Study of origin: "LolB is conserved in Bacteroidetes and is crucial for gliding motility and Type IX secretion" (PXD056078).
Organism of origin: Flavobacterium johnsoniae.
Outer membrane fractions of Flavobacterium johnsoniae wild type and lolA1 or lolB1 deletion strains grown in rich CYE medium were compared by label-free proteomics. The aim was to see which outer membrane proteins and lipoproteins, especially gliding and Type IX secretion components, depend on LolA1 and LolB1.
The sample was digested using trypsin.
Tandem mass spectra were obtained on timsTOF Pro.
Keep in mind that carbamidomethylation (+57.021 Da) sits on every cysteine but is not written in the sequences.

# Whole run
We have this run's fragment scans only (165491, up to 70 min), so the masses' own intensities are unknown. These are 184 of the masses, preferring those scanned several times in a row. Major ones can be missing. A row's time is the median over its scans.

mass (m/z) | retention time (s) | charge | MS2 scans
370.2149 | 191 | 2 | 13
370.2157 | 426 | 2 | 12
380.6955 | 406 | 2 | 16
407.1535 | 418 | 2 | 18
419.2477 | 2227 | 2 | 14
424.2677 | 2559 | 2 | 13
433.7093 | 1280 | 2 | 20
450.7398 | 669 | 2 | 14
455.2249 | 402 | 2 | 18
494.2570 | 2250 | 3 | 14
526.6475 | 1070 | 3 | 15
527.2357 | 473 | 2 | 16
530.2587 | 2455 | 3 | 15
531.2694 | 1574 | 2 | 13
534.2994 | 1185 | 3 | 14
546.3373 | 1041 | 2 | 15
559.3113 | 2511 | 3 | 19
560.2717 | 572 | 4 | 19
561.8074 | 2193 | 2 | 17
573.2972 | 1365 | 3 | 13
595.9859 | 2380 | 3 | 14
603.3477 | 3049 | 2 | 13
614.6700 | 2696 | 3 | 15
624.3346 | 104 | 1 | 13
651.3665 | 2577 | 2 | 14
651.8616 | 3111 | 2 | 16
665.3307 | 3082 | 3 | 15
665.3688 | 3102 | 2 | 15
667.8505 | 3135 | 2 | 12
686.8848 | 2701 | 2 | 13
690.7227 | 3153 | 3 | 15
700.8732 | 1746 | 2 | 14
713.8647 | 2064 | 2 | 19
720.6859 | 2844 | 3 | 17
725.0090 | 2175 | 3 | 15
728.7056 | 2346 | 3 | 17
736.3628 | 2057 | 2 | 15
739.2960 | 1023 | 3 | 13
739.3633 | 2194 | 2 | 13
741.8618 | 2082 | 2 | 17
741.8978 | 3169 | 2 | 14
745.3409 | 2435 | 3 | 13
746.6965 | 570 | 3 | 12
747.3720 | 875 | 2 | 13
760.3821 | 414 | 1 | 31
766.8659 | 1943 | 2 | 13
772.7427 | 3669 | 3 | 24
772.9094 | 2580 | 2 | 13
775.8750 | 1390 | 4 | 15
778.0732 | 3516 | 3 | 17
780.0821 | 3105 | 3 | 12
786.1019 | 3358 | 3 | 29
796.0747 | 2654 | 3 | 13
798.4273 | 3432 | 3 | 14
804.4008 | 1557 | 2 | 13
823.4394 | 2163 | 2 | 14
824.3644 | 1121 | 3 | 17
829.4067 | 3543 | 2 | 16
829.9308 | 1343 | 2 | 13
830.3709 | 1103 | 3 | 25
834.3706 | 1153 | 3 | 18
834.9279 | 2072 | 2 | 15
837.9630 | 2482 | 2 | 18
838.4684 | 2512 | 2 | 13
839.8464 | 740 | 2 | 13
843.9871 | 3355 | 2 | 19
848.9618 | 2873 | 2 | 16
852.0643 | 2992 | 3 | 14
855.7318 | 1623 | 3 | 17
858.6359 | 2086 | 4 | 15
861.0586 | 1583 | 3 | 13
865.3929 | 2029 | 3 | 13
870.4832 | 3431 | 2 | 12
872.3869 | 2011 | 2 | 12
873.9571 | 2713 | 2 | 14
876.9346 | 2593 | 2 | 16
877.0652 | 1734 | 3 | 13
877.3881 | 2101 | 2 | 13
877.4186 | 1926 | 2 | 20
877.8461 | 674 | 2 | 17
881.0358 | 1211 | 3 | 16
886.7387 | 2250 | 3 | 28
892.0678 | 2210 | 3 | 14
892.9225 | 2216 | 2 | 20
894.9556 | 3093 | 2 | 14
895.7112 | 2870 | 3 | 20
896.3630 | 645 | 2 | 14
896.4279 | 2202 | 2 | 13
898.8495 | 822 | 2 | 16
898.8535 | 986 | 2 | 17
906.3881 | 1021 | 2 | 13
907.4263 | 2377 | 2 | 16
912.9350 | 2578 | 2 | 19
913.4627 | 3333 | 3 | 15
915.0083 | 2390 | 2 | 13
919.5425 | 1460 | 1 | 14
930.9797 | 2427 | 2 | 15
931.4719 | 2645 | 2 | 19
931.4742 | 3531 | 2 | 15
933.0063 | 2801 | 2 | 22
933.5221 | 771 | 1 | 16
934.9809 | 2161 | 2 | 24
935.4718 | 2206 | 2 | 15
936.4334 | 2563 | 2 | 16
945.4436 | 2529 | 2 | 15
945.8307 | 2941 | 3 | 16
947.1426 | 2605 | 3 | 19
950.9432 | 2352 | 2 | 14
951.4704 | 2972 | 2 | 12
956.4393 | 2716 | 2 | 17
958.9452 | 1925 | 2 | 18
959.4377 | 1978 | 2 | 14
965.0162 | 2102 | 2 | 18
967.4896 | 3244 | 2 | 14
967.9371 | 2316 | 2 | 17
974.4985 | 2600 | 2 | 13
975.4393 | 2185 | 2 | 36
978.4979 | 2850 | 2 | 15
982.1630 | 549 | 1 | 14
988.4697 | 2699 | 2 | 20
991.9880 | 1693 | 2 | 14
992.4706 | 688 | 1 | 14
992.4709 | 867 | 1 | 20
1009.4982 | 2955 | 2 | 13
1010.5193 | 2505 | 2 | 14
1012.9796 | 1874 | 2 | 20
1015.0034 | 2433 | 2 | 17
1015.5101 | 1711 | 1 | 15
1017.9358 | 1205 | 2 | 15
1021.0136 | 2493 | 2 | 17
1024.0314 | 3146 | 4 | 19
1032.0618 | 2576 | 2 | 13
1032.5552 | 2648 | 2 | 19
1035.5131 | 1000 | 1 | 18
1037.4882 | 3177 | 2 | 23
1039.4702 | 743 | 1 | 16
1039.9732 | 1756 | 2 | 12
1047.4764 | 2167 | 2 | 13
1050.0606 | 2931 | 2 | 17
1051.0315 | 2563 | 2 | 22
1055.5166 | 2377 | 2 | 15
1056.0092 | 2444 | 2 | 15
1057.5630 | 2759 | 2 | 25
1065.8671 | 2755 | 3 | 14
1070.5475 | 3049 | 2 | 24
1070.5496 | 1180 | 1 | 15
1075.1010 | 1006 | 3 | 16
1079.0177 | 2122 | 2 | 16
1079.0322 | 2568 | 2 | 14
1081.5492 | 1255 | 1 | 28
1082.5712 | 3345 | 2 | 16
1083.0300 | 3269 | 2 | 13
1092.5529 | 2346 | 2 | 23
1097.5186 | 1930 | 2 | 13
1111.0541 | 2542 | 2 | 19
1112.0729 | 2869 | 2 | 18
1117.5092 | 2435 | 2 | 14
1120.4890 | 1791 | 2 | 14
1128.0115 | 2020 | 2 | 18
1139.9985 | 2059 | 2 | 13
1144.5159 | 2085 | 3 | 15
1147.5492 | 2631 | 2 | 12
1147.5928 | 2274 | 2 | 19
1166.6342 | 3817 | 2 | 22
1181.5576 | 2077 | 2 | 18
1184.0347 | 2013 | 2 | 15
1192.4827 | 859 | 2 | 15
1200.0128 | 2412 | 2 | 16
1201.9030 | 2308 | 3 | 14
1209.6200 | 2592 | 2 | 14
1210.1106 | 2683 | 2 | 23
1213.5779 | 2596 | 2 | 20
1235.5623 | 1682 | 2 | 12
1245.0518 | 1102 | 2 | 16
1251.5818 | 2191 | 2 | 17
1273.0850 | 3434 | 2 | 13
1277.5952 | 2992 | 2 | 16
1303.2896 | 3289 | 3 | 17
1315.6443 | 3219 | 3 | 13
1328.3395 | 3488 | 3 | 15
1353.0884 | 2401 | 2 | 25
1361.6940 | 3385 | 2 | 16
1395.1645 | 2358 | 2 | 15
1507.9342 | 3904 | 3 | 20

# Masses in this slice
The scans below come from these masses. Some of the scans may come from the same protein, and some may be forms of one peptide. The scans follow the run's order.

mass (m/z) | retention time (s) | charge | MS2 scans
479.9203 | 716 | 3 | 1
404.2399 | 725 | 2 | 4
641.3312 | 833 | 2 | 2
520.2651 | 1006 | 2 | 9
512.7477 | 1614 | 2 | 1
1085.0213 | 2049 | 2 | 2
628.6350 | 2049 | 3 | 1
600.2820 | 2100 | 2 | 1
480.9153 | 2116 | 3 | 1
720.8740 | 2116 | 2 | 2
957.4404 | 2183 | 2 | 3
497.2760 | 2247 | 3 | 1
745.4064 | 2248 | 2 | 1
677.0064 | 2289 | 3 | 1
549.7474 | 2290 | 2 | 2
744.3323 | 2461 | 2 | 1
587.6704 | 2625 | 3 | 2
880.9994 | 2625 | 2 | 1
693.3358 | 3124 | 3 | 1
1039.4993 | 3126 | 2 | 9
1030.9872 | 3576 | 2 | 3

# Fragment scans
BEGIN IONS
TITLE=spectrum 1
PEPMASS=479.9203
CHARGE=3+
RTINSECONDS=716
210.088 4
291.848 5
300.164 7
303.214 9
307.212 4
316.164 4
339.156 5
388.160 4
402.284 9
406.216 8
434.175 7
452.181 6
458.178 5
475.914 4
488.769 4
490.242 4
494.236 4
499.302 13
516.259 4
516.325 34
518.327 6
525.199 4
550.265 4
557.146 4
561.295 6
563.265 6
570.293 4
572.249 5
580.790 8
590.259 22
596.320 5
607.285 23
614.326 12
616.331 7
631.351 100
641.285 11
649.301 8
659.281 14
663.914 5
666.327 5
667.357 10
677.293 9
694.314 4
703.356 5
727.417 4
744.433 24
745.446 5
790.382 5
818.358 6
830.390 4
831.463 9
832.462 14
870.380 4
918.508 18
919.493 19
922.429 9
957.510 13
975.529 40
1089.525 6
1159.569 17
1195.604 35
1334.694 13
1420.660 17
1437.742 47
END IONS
Peptide matches:
1) NKGYGSSIDNVKR - near certain, 99%
Protein: TonB-dependent receptor (Fjoh_0091, A5FNU5)
Ion assignments:
300.164 → b3
303.214 → y2
402.284 → y3
499.302 → y4-NH3
516.325 → y4
590.259 → b6-NH3
607.285 → b6
614.326 → y5-NH3
631.351 → y5
677.293 → b7-NH3
694.314 → b7
727.417 → y6-NH3
744.433 → y6
790.382 → b8-NH3
831.463 → y7
918.508 → y8
922.429 → b9
957.510 → y9-H2O
975.529 → y9
1195.604 → y11
1437.742 → prec

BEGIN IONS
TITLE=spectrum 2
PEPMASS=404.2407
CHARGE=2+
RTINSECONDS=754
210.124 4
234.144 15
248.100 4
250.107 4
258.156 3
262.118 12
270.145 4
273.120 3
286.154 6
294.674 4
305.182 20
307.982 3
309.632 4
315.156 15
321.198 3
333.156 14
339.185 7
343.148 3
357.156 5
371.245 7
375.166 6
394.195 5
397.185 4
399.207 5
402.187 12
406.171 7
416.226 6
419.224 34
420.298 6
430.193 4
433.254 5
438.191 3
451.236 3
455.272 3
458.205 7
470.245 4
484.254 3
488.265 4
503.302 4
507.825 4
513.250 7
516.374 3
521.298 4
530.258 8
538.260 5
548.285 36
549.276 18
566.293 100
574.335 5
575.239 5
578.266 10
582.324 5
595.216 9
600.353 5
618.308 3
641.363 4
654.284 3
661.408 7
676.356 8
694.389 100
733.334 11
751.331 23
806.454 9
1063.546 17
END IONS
Peptide matches:
1) LKFNASK - near certain, 99%
Protein: TonB-dependent receptor (Fjoh_0091, A5FNU5)
Ion assignments:
234.144 → y2
262.118 → int(FN)
273.120 → int(NAS)
305.182 → y3
333.156 → int(FNA)
339.185 → y6-NH3^2
371.245 → b3-H2O
419.224 → y4
503.302 → b4
548.285 → y5-H2O
566.293 → y5
574.335 → b5
694.389 → y6

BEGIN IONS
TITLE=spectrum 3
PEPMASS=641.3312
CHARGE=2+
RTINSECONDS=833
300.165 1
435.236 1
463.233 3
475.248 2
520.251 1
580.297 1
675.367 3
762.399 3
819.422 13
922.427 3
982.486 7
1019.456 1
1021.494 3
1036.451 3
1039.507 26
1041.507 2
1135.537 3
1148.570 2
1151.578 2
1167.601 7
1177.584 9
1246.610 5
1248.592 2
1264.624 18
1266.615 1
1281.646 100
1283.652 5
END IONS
Compared with scan 1, the neutral mass is about 156.09 Da lighter. Recurring here: that scan's b3 and b9. Moved by the same mass: that scan's y5 to 475.248 (y4 here), y7 to 675.367 (y6 here), y8 to 762.399 (y7 here), y9 to 819.422 (y8 here), y11 to 1039.507 (y10 here).
Peptide matches:
1) NKGYGSSIDNVK - near certain, 99%
Protein: TonB-dependent receptor (Fjoh_0091, A5FNU5)
Ion assignments:
300.165 → b3
435.236 → a4
463.233 → b4
475.248 → y4
520.251 → b5
675.367 → y6
762.399 → y7
819.422 → y8
922.427 → b9
982.486 → y9
1021.494 → y10-H2O
1039.507 → y10
1135.537 → b11
1167.601 → y11
1281.646 → prec

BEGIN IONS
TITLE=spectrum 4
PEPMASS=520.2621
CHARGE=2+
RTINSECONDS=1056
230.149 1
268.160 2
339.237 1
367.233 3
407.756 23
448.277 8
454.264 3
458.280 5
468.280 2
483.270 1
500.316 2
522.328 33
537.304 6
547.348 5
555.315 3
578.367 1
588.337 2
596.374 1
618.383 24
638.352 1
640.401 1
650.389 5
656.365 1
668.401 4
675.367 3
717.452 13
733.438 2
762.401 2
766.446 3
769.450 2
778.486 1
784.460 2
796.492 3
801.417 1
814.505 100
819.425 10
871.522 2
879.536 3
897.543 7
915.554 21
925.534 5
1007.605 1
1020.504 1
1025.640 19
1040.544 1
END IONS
Against scan 3, this peptide measures about 242.14 Da lighter. Shared peaks include scan 3's y6, y7 and y8.
Peptide matches:
1) GYGSSIDNVK - very likely, 90%
Protein: TonB-dependent receptor (Fjoh_0091, A5FNU5)
Ion assignments:
588.337 → y5
675.367 → y6
762.401 → y7
801.417 → y8-H2O
819.425 → y8

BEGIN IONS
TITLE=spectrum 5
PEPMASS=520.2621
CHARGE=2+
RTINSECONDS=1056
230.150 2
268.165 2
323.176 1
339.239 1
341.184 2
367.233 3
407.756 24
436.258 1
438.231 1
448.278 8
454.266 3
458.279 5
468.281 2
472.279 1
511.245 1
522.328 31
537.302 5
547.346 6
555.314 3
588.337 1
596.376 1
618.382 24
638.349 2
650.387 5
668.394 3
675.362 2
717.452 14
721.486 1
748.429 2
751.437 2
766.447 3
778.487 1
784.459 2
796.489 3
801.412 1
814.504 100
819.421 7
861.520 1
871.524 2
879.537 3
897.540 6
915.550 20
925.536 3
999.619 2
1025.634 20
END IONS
Same precursor as scan 4 and at about the same time. Recurring here: scan 4's y5, y6 and y8.
Peptide matches:
1) GYGSSIDNVK - very likely, 90%
Protein: TonB-dependent receptor (Fjoh_0091, A5FNU5)
Ion assignments:
511.245 → prec-H2O^2
588.337 → y5
675.362 → y6
801.412 → y8-H2O
819.421 → y8

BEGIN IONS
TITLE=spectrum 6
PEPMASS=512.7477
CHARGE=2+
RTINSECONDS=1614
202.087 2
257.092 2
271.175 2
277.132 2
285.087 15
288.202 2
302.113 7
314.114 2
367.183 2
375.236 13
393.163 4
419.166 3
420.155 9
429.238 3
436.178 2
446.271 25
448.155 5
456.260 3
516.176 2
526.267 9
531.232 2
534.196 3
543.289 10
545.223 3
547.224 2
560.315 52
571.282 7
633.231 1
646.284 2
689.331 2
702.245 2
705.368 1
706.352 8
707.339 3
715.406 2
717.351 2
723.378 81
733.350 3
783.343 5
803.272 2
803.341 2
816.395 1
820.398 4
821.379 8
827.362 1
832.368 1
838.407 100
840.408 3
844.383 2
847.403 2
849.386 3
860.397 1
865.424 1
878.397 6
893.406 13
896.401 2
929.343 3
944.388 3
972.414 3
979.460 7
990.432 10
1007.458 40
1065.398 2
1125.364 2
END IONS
Peptide matches:
1) WDYNASIR - near certain, 99%
Protein: TonB-dependent receptor (Fjoh_0091, A5FNU5)
Ion assignments:
271.175 → y2-NH3
288.202 → y2
302.113 → b2
375.236 → y3
446.271 → y4
543.289 → y5-NH3
560.315 → y5
633.231 → b5-NH3
705.368 → y6-H2O
706.352 → y6-NH3
723.378 → y6
820.398 → y7-H2O
821.379 → y7-NH3
832.368 → b7-H2O
838.407 → y7

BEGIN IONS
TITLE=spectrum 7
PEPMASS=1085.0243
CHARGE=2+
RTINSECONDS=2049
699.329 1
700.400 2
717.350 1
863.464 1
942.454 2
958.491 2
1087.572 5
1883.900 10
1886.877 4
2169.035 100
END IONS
Peptide matches:
1) WVPGEGGGDVWAPENTDKVR - toss-up, 60%
Protein: TonB-dependent receptor (Fjoh_0091, A5FNU5), if the peptide is right
Ion assignments:
942.454 → y18^2
958.491 → y8
1883.900 → y18
2169.035 → prec

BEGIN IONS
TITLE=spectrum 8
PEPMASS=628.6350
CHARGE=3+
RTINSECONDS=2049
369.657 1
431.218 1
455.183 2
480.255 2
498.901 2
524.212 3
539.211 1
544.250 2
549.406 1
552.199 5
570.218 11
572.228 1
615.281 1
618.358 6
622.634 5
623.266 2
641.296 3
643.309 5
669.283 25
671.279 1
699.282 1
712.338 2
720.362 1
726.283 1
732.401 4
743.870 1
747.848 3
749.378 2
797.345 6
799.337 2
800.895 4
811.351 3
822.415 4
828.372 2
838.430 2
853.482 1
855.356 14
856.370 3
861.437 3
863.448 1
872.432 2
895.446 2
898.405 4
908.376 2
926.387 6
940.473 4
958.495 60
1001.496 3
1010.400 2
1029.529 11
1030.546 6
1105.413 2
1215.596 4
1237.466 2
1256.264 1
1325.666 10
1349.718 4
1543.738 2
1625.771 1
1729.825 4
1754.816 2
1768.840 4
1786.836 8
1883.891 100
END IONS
Peptide matches:
1) PGEGGGDVWAPENTDKVR - near certain, 99%
Protein: TonB-dependent receptor (Fjoh_0091, A5FNU5)
Ion assignments:
431.218 → y7^2
455.183 → b6
552.199 → b7-H2O
570.218 → b7
618.358 → y5
622.634 → prec-H2O^3
669.283 → b8
732.401 → y6
743.870 → y13^2
797.345 → b16-NH3^2
800.895 → y15^2
855.356 → b9
861.437 → y7
898.405 → a10
908.376 → b10-H2O
926.387 → b10
940.473 → y8-H2O
958.495 → y8
1029.529 → y9
1215.596 → y10
1543.738 → y14
1729.825 → y16
1768.840 → y17-H2O
1786.836 → y17
1883.891 → prec

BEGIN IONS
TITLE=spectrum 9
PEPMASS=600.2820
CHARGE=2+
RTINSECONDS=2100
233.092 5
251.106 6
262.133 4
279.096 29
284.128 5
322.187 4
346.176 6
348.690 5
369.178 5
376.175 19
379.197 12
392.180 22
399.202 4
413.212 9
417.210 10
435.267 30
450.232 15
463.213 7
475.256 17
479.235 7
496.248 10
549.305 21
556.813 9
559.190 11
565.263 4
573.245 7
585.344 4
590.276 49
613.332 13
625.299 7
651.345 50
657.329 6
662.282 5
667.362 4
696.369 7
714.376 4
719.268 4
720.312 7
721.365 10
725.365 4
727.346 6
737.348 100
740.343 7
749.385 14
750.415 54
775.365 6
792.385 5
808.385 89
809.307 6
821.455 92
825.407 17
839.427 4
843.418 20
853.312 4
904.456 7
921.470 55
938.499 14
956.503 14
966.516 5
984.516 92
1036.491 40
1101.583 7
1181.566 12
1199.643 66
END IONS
Peptide matches:
1) YDLAFDVNDK - near certain, 99%
Protein: TonB-dependent receptor (Fjoh_0091, A5FNU5)
Ion assignments:
251.106 → a2
279.096 → b2
369.178 → y6^2
392.180 → b3
463.213 → b4
475.256 → y4
573.245 → y5-NH3
590.276 → y5
720.312 → y6-NH3
737.348 → y6
808.385 → y7
904.456 → y8-NH3
921.470 → y8
1036.491 → y9
Likely also present: SKYAVTDLFR, charge 2, m/z 600.32; its peaks: y2 322.187, b3 379.197, b4 450.232, b5 549.305, y5 651.345, y6 750.415, y7 821.455, y8 984.516

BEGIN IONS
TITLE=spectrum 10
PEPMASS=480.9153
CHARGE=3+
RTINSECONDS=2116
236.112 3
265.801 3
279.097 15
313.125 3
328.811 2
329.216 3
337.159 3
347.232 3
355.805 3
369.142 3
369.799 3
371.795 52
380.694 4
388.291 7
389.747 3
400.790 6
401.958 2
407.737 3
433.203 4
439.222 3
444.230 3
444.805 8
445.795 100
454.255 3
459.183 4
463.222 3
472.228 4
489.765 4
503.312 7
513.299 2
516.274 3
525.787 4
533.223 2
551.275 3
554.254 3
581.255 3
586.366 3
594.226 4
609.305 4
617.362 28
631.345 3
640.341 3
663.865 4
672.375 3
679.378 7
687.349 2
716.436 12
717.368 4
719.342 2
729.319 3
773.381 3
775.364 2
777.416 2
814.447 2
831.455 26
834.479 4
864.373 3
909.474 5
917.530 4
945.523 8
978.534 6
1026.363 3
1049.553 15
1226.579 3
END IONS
Against scan 9, the neutral mass is about 241.17 Da heavier. Shared peaks include scan 9's b2 and b4. Shifted by that mass, divided by the ion's charge: scan 9's y4 to 716.436 (y6 here), y5 to 831.455 (y7 here), y6 to 978.534 (y8 here), y6^2 to 489.765 (y8^2 here), y7 to 1049.553 (y9 here).
Peptide matches:
1) YDLAFDVNDKIK - near certain, 99%
Protein: TonB-dependent receptor (Fjoh_0091, A5FNU5)
Ion assignments:
279.097 → b2
388.291 → y3
463.222 → b4
489.765 → y8^2
503.312 → y4
516.274 → y9-H2O^2
617.362 → y5
716.436 → y6
831.455 → y7
978.534 → y8
1049.553 → y9

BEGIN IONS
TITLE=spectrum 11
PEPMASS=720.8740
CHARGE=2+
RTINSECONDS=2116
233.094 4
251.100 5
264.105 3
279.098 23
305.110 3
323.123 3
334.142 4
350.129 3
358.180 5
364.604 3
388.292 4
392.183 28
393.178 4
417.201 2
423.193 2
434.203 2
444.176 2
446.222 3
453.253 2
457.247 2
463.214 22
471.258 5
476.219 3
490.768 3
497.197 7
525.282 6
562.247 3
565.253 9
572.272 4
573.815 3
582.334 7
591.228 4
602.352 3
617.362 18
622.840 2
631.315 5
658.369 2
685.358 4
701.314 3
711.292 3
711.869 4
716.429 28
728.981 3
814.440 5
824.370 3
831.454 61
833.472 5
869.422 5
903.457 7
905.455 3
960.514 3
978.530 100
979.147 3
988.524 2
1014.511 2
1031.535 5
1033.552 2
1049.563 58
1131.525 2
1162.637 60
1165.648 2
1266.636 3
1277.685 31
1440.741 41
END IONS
The same neutral mass as scan 10, at another charge and at about the same time. The peaks in common include scan 10's b2, b4, y3, y5, y6, y7, y8 and y9.
Peptide matches:
1) YDLAFDVNDKIK - near certain, 99%
Protein: TonB-dependent receptor (Fjoh_0091, A5FNU5)
Ion assignments:
251.100 → a2
279.098 → b2
334.142 → int(AFD)
388.292 → y3
392.183 → b3
444.176 → int(DVND)
463.214 → b4
471.258 → int(NDKI)
525.282 → y9^2
617.362 → y5
711.869 → prec-H2O^2
716.429 → y6
814.440 → y7-NH3
824.370 → b7
831.454 → y7
960.514 → y8-H2O
978.530 → y8
1031.535 → y9-H2O
1049.563 → y9
1162.637 → y10
1277.685 → y11
1440.741 → prec

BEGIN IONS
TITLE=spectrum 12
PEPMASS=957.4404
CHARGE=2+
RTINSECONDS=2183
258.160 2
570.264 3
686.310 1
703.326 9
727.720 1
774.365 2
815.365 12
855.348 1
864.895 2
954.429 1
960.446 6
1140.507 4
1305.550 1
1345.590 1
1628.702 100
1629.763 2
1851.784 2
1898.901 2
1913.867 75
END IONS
Peptide matches:
1) WVPGEGGGDVWAPENTDK - very likely, 90%
Protein: TonB-dependent receptor (Fjoh_0091, A5FNU5)
Ion assignments:
258.160 → a2
686.310 → y6-NH3
703.326 → y6
774.365 → y7
855.348 → b9
954.429 → b10
960.446 → y8
1140.507 → b11
1345.590 → y13
1628.702 → y16
1913.867 → prec

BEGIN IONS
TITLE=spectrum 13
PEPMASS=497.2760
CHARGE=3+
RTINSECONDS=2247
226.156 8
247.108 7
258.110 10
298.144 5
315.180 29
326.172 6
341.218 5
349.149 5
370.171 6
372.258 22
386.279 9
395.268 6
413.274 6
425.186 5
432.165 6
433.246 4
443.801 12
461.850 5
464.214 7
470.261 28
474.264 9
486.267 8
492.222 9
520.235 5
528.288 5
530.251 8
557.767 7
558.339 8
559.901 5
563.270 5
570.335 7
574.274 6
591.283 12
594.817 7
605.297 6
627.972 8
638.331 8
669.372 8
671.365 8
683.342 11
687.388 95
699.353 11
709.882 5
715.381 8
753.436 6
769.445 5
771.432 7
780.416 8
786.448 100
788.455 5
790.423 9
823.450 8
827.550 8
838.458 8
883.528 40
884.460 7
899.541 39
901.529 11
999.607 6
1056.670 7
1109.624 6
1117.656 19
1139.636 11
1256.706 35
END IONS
Peptide matches:
1) AYGAEVLVEWKPK - near certain, 99%
Protein: TonB-dependent receptor (Fjoh_0091, A5FNU5)
Ion assignments:
226.156 → y2-H2O
258.110 → int(GAE)
372.258 → y3
558.339 → y4
591.283 → b6
669.372 → y5-H2O
687.388 → y5
709.882 → y12^2
786.448 → y6
899.541 → y7
1109.624 → y9-H2O

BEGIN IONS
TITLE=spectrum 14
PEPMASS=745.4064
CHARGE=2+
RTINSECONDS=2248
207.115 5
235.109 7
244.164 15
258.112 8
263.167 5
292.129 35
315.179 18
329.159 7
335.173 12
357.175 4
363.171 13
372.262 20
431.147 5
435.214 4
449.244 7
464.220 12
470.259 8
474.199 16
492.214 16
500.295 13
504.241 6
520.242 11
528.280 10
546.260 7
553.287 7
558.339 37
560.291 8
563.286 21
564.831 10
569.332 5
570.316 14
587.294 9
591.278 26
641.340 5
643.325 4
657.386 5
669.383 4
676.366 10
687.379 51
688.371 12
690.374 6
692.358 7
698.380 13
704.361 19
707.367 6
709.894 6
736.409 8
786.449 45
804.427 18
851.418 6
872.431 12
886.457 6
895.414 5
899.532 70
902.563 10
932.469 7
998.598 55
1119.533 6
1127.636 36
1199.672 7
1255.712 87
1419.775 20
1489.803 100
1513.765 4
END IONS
The same neutral mass as scan 13, in a different charge state and at about the same time. Shared peaks include that scan's b6, y3, y4, y5, y6, y7 and y12^2.
Peptide matches:
1) AYGAEVLVEWKPK - near certain, 99%
Protein: TonB-dependent receptor (Fjoh_0091, A5FNU5)
Ion assignments:
207.115 → a2
235.109 → b2
244.164 → y2
292.129 → b3
315.179 → int(WK)
335.173 → a4
357.175 → int(GAEV)
363.171 → b4
372.262 → y3
474.199 → b5-H2O
492.214 → b5
528.280 → int(LVEW)
558.339 → y4
563.286 → a6
591.278 → b6
669.383 → y5-H2O
676.366 → a7
687.379 → y5
704.361 → b7
709.894 → y12^2
736.409 → prec-H2O^2
786.449 → y6
899.532 → y7
932.469 → b9
998.598 → y8
1127.636 → y9
1255.712 → y11
1489.803 → prec

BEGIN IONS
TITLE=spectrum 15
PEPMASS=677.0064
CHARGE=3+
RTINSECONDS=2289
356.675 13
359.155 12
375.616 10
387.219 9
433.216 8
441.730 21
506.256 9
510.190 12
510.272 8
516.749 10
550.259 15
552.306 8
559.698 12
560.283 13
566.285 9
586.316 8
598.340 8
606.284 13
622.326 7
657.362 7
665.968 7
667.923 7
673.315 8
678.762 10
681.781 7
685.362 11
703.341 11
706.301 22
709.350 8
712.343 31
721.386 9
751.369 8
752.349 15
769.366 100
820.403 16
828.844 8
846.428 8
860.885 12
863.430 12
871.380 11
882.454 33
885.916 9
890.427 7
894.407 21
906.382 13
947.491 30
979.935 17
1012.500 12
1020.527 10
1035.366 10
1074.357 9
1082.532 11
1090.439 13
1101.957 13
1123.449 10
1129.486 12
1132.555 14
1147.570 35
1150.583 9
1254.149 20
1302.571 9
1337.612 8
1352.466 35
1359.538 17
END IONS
Peptide matches:
1) LKPETSYQAEIGNEFFR - very likely, 90%
Protein: TonB-dependent receptor (Fjoh_0091, A5FNU5)
Ion assignments:
356.675 → y5^2
433.216 → y7-NH3^2
441.730 → y7^2
506.256 → y8^2
552.306 → b5-NH3
622.326 → b11-NH3^2
712.343 → y5
751.369 → y6-H2O
752.349 → y6-NH3
769.366 → y6
882.454 → y7
885.916 → y15-NH3^2
894.407 → y15^2
947.491 → b8
1082.532 → y9
1147.570 → b10

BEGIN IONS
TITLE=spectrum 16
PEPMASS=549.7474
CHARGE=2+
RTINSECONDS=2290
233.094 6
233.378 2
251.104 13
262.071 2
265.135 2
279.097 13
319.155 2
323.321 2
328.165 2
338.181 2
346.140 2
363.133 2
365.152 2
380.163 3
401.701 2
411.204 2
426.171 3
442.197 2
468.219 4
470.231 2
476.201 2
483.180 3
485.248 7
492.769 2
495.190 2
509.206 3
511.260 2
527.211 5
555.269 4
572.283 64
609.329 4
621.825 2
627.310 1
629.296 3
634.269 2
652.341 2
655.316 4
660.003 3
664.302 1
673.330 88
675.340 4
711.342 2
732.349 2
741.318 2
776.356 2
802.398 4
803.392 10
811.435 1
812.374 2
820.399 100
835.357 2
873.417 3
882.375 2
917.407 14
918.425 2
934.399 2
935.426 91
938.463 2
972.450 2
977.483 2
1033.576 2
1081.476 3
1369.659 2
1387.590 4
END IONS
Peptide matches:
1) YDFTSFYR - near certain, 99%
Protein: TonB-dependent receptor (Fjoh_0091, A5FNU5)
Ion assignments:
251.104 → a2
279.097 → b2
328.165 → y5-H2O^2
338.181 → y2
401.701 → y6-H2O^2
426.171 → b3
468.219 → y7^2
485.248 → y3
509.206 → b4-H2O
527.211 → b4
572.283 → y4
655.316 → y5-H2O
673.330 → y5
802.398 → y6-H2O
820.399 → y6
917.407 → y7-H2O
935.426 → y7

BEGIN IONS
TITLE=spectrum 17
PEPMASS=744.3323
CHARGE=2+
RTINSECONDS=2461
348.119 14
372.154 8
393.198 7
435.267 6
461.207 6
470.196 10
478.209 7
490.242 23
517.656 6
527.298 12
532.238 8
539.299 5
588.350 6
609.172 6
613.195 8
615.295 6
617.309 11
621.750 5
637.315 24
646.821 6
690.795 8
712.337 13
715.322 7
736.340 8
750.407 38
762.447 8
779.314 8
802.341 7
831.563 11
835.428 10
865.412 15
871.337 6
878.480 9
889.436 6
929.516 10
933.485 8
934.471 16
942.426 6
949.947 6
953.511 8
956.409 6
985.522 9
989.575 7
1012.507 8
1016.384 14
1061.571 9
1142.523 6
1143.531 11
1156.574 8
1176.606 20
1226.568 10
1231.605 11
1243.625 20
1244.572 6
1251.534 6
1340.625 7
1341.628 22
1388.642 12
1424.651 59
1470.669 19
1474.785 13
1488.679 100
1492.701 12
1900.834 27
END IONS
Peptide matches:
1) M(ox)PTYNDLFWER - near certain, 99%
Protein: TonB-dependent receptor (Fjoh_0091, A5FNU5)
Ion assignments:
490.242 → y3
637.315 → y4
712.337 → prec-CH4SO^2
750.407 → y5
865.412 → y6
1142.523 → y8
1226.568 → y9-NH3
1340.625 → y10

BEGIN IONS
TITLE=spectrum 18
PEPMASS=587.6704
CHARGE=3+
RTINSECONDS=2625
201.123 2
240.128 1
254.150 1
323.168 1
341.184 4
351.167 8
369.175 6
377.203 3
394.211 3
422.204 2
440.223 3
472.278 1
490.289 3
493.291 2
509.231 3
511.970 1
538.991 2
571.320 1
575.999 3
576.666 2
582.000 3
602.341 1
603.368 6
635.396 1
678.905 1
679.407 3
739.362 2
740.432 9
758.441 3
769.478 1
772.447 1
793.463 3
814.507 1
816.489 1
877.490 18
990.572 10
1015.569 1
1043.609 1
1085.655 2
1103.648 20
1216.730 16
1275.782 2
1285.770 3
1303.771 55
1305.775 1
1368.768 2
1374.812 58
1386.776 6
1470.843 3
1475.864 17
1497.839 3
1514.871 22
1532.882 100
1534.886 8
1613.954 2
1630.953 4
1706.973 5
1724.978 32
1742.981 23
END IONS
Peptide matches:
1) EVGTASLLLHHLLTEK - near certain, 99%
Protein: TonB-dependent receptor (Fjoh_0091, A5FNU5)
Ion assignments:
201.123 → a2
369.175 → b4-H2O
377.203 → y3
472.278 → y4-H2O
490.289 → y4
582.000 → prec-NH3^3
603.368 → y5
678.905 → y12-H2O^2
679.407 → y12-NH3^2
740.432 → y6
758.441 → y14-NH3^2
816.489 → y15^2
877.490 → y7
990.572 → y8
1085.655 → y9-H2O
1103.648 → y9
1216.730 → y10
1285.770 → y11-H2O
1303.771 → y11
1374.812 → y12
1475.864 → y13
1514.871 → y14-H2O
1532.882 → y14
1613.954 → y15-H2O

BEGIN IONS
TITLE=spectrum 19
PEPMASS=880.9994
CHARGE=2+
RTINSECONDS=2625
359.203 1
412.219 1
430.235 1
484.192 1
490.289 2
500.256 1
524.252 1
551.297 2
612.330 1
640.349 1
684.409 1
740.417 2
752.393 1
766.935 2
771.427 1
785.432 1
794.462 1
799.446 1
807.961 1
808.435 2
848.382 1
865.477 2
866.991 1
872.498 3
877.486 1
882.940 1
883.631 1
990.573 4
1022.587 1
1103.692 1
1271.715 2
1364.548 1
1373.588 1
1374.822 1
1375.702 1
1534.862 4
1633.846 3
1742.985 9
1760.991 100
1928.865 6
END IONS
Same neutral mass as scan 18, in a different charge state and at about the same time. The peaks in common include scan 18's y4, y6, y7, y8 and y12.
Peptide matches:
1) EVGTASLLLHHLLTEK - very likely, 90%
Protein: TonB-dependent receptor (Fjoh_0091, A5FNU5)
Ion assignments:
490.289 → y4
740.417 → y6
766.935 → y14^2
771.427 → b8
807.961 → b15^2
872.498 → prec-NH3^2
877.486 → y7
990.573 → y8
1271.715 → b12
1374.822 → y12
1760.991 → prec

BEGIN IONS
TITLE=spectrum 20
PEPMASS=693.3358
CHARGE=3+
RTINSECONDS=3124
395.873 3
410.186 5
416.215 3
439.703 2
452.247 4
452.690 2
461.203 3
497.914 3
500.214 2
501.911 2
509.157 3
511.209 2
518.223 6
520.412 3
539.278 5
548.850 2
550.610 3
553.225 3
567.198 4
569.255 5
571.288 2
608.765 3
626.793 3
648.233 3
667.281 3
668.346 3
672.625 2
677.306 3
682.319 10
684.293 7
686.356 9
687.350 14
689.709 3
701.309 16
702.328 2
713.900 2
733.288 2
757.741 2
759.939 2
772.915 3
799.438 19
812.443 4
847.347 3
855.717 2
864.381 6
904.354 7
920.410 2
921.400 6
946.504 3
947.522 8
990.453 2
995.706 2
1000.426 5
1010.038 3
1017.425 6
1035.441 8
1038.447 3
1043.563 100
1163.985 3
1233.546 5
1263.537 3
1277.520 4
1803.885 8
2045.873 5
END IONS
Peptide matches:
1) QEITDNYGNPFLFSFGTK - near certain, 99%
Protein: TonB-dependent receptor (Fjoh_0091, A5FNU5)
Ion assignments:
452.247 → y4
539.278 → y5
569.255 → b5-H2O
668.346 → y6-H2O
684.293 → b6-NH3
686.356 → y6
701.309 → b6
799.438 → y7
847.347 → b7-NH3
864.381 → b7
904.354 → b8-NH3
921.400 → b8
946.504 → y8
1017.425 → b9-H2O
1035.441 → b9
1043.563 → y9
1803.885 → y16-NH3

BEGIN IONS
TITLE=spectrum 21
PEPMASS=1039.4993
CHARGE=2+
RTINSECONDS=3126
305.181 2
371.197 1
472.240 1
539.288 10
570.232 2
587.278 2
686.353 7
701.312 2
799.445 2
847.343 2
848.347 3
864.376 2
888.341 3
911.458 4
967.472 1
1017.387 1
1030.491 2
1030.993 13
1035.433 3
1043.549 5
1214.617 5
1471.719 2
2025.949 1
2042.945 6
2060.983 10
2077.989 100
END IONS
The same neutral mass as scan 20, at another charge and at about the same time. Shared peaks include scan 20's b6, b7, b9, y5, y6, y7 and y9.
Peptide matches:
1) QEITDNYGNPFLFSFGTK - near certain, 99%
Protein: TonB-dependent receptor (Fjoh_0091, A5FNU5)
Ion assignments:
305.181 → y3
371.197 → b3
472.240 → b4
539.288 → y5
570.232 → b5-NH3
587.278 → b5
686.353 → y6
701.312 → b6
799.445 → y7
847.343 → b7-NH3
864.376 → b7
1030.491 → prec-H2O^2
1030.993 → prec-NH3^2
1035.433 → b9
1043.549 → y9
1214.617 → y11
2077.989 → prec

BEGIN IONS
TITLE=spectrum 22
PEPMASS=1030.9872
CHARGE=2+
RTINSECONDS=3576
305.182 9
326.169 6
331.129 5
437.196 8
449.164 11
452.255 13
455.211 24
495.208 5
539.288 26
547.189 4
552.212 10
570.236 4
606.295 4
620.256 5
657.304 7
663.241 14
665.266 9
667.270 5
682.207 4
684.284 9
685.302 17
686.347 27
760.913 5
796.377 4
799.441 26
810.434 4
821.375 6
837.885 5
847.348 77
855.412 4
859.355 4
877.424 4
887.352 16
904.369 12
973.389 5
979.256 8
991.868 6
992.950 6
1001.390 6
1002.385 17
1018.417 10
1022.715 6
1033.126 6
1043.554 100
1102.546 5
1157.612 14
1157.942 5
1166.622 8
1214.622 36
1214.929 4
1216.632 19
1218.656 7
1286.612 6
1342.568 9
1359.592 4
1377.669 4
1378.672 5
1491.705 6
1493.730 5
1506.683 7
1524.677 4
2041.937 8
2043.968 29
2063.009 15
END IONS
Against scan 21, the neutral mass is about 17.02 Da lighter. Shared peaks include that scan's y3, y5, y6, y7, y9 and y11. Moved by the same mass: scan 21's b4 to 455.211, b6 to 684.284, b7 to 847.348, b9 to 1018.417.
Peptide matches:
1) (pyro)-QEITDNYGNPFLFSFGTK - near certain, 99%
Protein: TonB-dependent receptor (Fjoh_0091, A5FNU5)
Ion assignments:
305.182 → y3
326.169 → a3
437.196 → b4-H2O
452.255 → y4
455.211 → b4
539.288 → y5
570.236 → b5
667.270 → b6-NH3
684.284 → b6
686.347 → y6
799.441 → y7
847.348 → b7
887.352 → b8-NH3
904.369 → b8
1001.390 → b9-NH3
1018.417 → b9
1043.554 → y9
1157.612 → y10
1214.622 → y11
1377.669 → y12
1378.672 → y12 13C
1491.705 → y13

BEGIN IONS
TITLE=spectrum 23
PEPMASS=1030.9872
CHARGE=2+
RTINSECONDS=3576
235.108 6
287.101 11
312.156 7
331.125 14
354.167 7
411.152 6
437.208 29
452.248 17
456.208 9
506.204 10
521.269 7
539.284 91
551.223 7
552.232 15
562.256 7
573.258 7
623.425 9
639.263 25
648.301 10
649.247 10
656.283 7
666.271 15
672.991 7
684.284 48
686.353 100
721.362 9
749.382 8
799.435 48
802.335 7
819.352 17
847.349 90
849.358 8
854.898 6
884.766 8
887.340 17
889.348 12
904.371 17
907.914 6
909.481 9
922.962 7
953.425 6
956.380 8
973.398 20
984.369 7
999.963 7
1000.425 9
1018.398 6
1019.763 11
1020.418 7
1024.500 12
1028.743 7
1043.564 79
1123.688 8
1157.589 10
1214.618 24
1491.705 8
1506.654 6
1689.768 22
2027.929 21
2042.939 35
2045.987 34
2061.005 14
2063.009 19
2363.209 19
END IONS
The same precursor as scan 22 and at about the same time. The peaks in common include scan 22's y4, y5, y6, y7, y9, y10, y11 and y13.
Peptide matches:
1) (pyro)-QEITDNYGNPFLFSFGTK - near certain, 99%
Protein: TonB-dependent receptor (Fjoh_0091, A5FNU5)
Ion assignments:
235.108 → int(FS)
331.125 → int(TDN)
354.167 → b3
437.208 → b4-H2O
452.248 → y4
521.269 → y5-H2O
539.284 → y5
552.232 → b5-H2O
666.271 → b6-H2O
684.284 → b6
686.353 → y6
799.435 → y7
819.352 → a7
847.349 → b7
887.340 → b8-NH3
904.371 → b8
1018.398 → b9
1043.564 → y9
1157.589 → y10
1214.618 → y11
1491.705 → y13
1689.768 → y15-H2O

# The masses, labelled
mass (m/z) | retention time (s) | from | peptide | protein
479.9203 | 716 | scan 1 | NKGYGSSIDNVKR | TonB-dependent receptor (A5FNU5)
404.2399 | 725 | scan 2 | LKFNASK | TonB-dependent receptor (A5FNU5)
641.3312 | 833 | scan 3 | NKGYGSSIDNVK | TonB-dependent receptor (A5FNU5)
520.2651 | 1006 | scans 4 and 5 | GYGSSIDNVK | TonB-dependent receptor (A5FNU5)
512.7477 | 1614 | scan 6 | WDYNASIR | TonB-dependent receptor (A5FNU5)
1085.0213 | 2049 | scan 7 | WVPGEGGGDVWAPENTDKVR (uncertain) | TonB-dependent receptor (A5FNU5), if the peptide is right
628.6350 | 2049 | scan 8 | PGEGGGDVWAPENTDKVR | TonB-dependent receptor (A5FNU5)
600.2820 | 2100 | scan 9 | YDLAFDVNDK | TonB-dependent receptor (A5FNU5)
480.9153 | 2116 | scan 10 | YDLAFDVNDKIK | TonB-dependent receptor (A5FNU5)
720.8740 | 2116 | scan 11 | YDLAFDVNDKIK | TonB-dependent receptor (A5FNU5)
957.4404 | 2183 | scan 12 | WVPGEGGGDVWAPENTDK | TonB-dependent receptor (A5FNU5)
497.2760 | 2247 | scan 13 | AYGAEVLVEWKPK | TonB-dependent receptor (A5FNU5)
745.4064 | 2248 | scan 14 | AYGAEVLVEWKPK | TonB-dependent receptor (A5FNU5)
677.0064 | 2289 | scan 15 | LKPETSYQAEIGNEFFR | TonB-dependent receptor (A5FNU5)
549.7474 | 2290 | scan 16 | YDFTSFYR | TonB-dependent receptor (A5FNU5)
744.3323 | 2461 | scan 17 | M(ox)PTYNDLFWER | TonB-dependent receptor (A5FNU5)
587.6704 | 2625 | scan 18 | EVGTASLLLHHLLTEK | TonB-dependent receptor (A5FNU5)
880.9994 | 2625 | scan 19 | EVGTASLLLHHLLTEK | TonB-dependent receptor (A5FNU5)
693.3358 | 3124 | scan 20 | QEITDNYGNPFLFSFGTK | TonB-dependent receptor (A5FNU5)
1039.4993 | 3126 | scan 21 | QEITDNYGNPFLFSFGTK | TonB-dependent receptor (A5FNU5)
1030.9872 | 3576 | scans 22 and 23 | (pyro)-QEITDNYGNPFLFSFGTK | TonB-dependent receptor (A5FNU5)

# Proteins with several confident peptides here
- Scans 1, 2, 3, 4, 5, 6, 8, 9, 10, 11, 12, 13, 14, 15, 16, 17, 18, 19, 20, 21, 22 and 23: 15 peptides of TonB-dependent receptor (Fjoh_0091, A5FNU5). These scans cover residues 299-310, 320-389, 393-403, 409-425 and 445-477 of its 607 residues. Scan 7 may belong here too.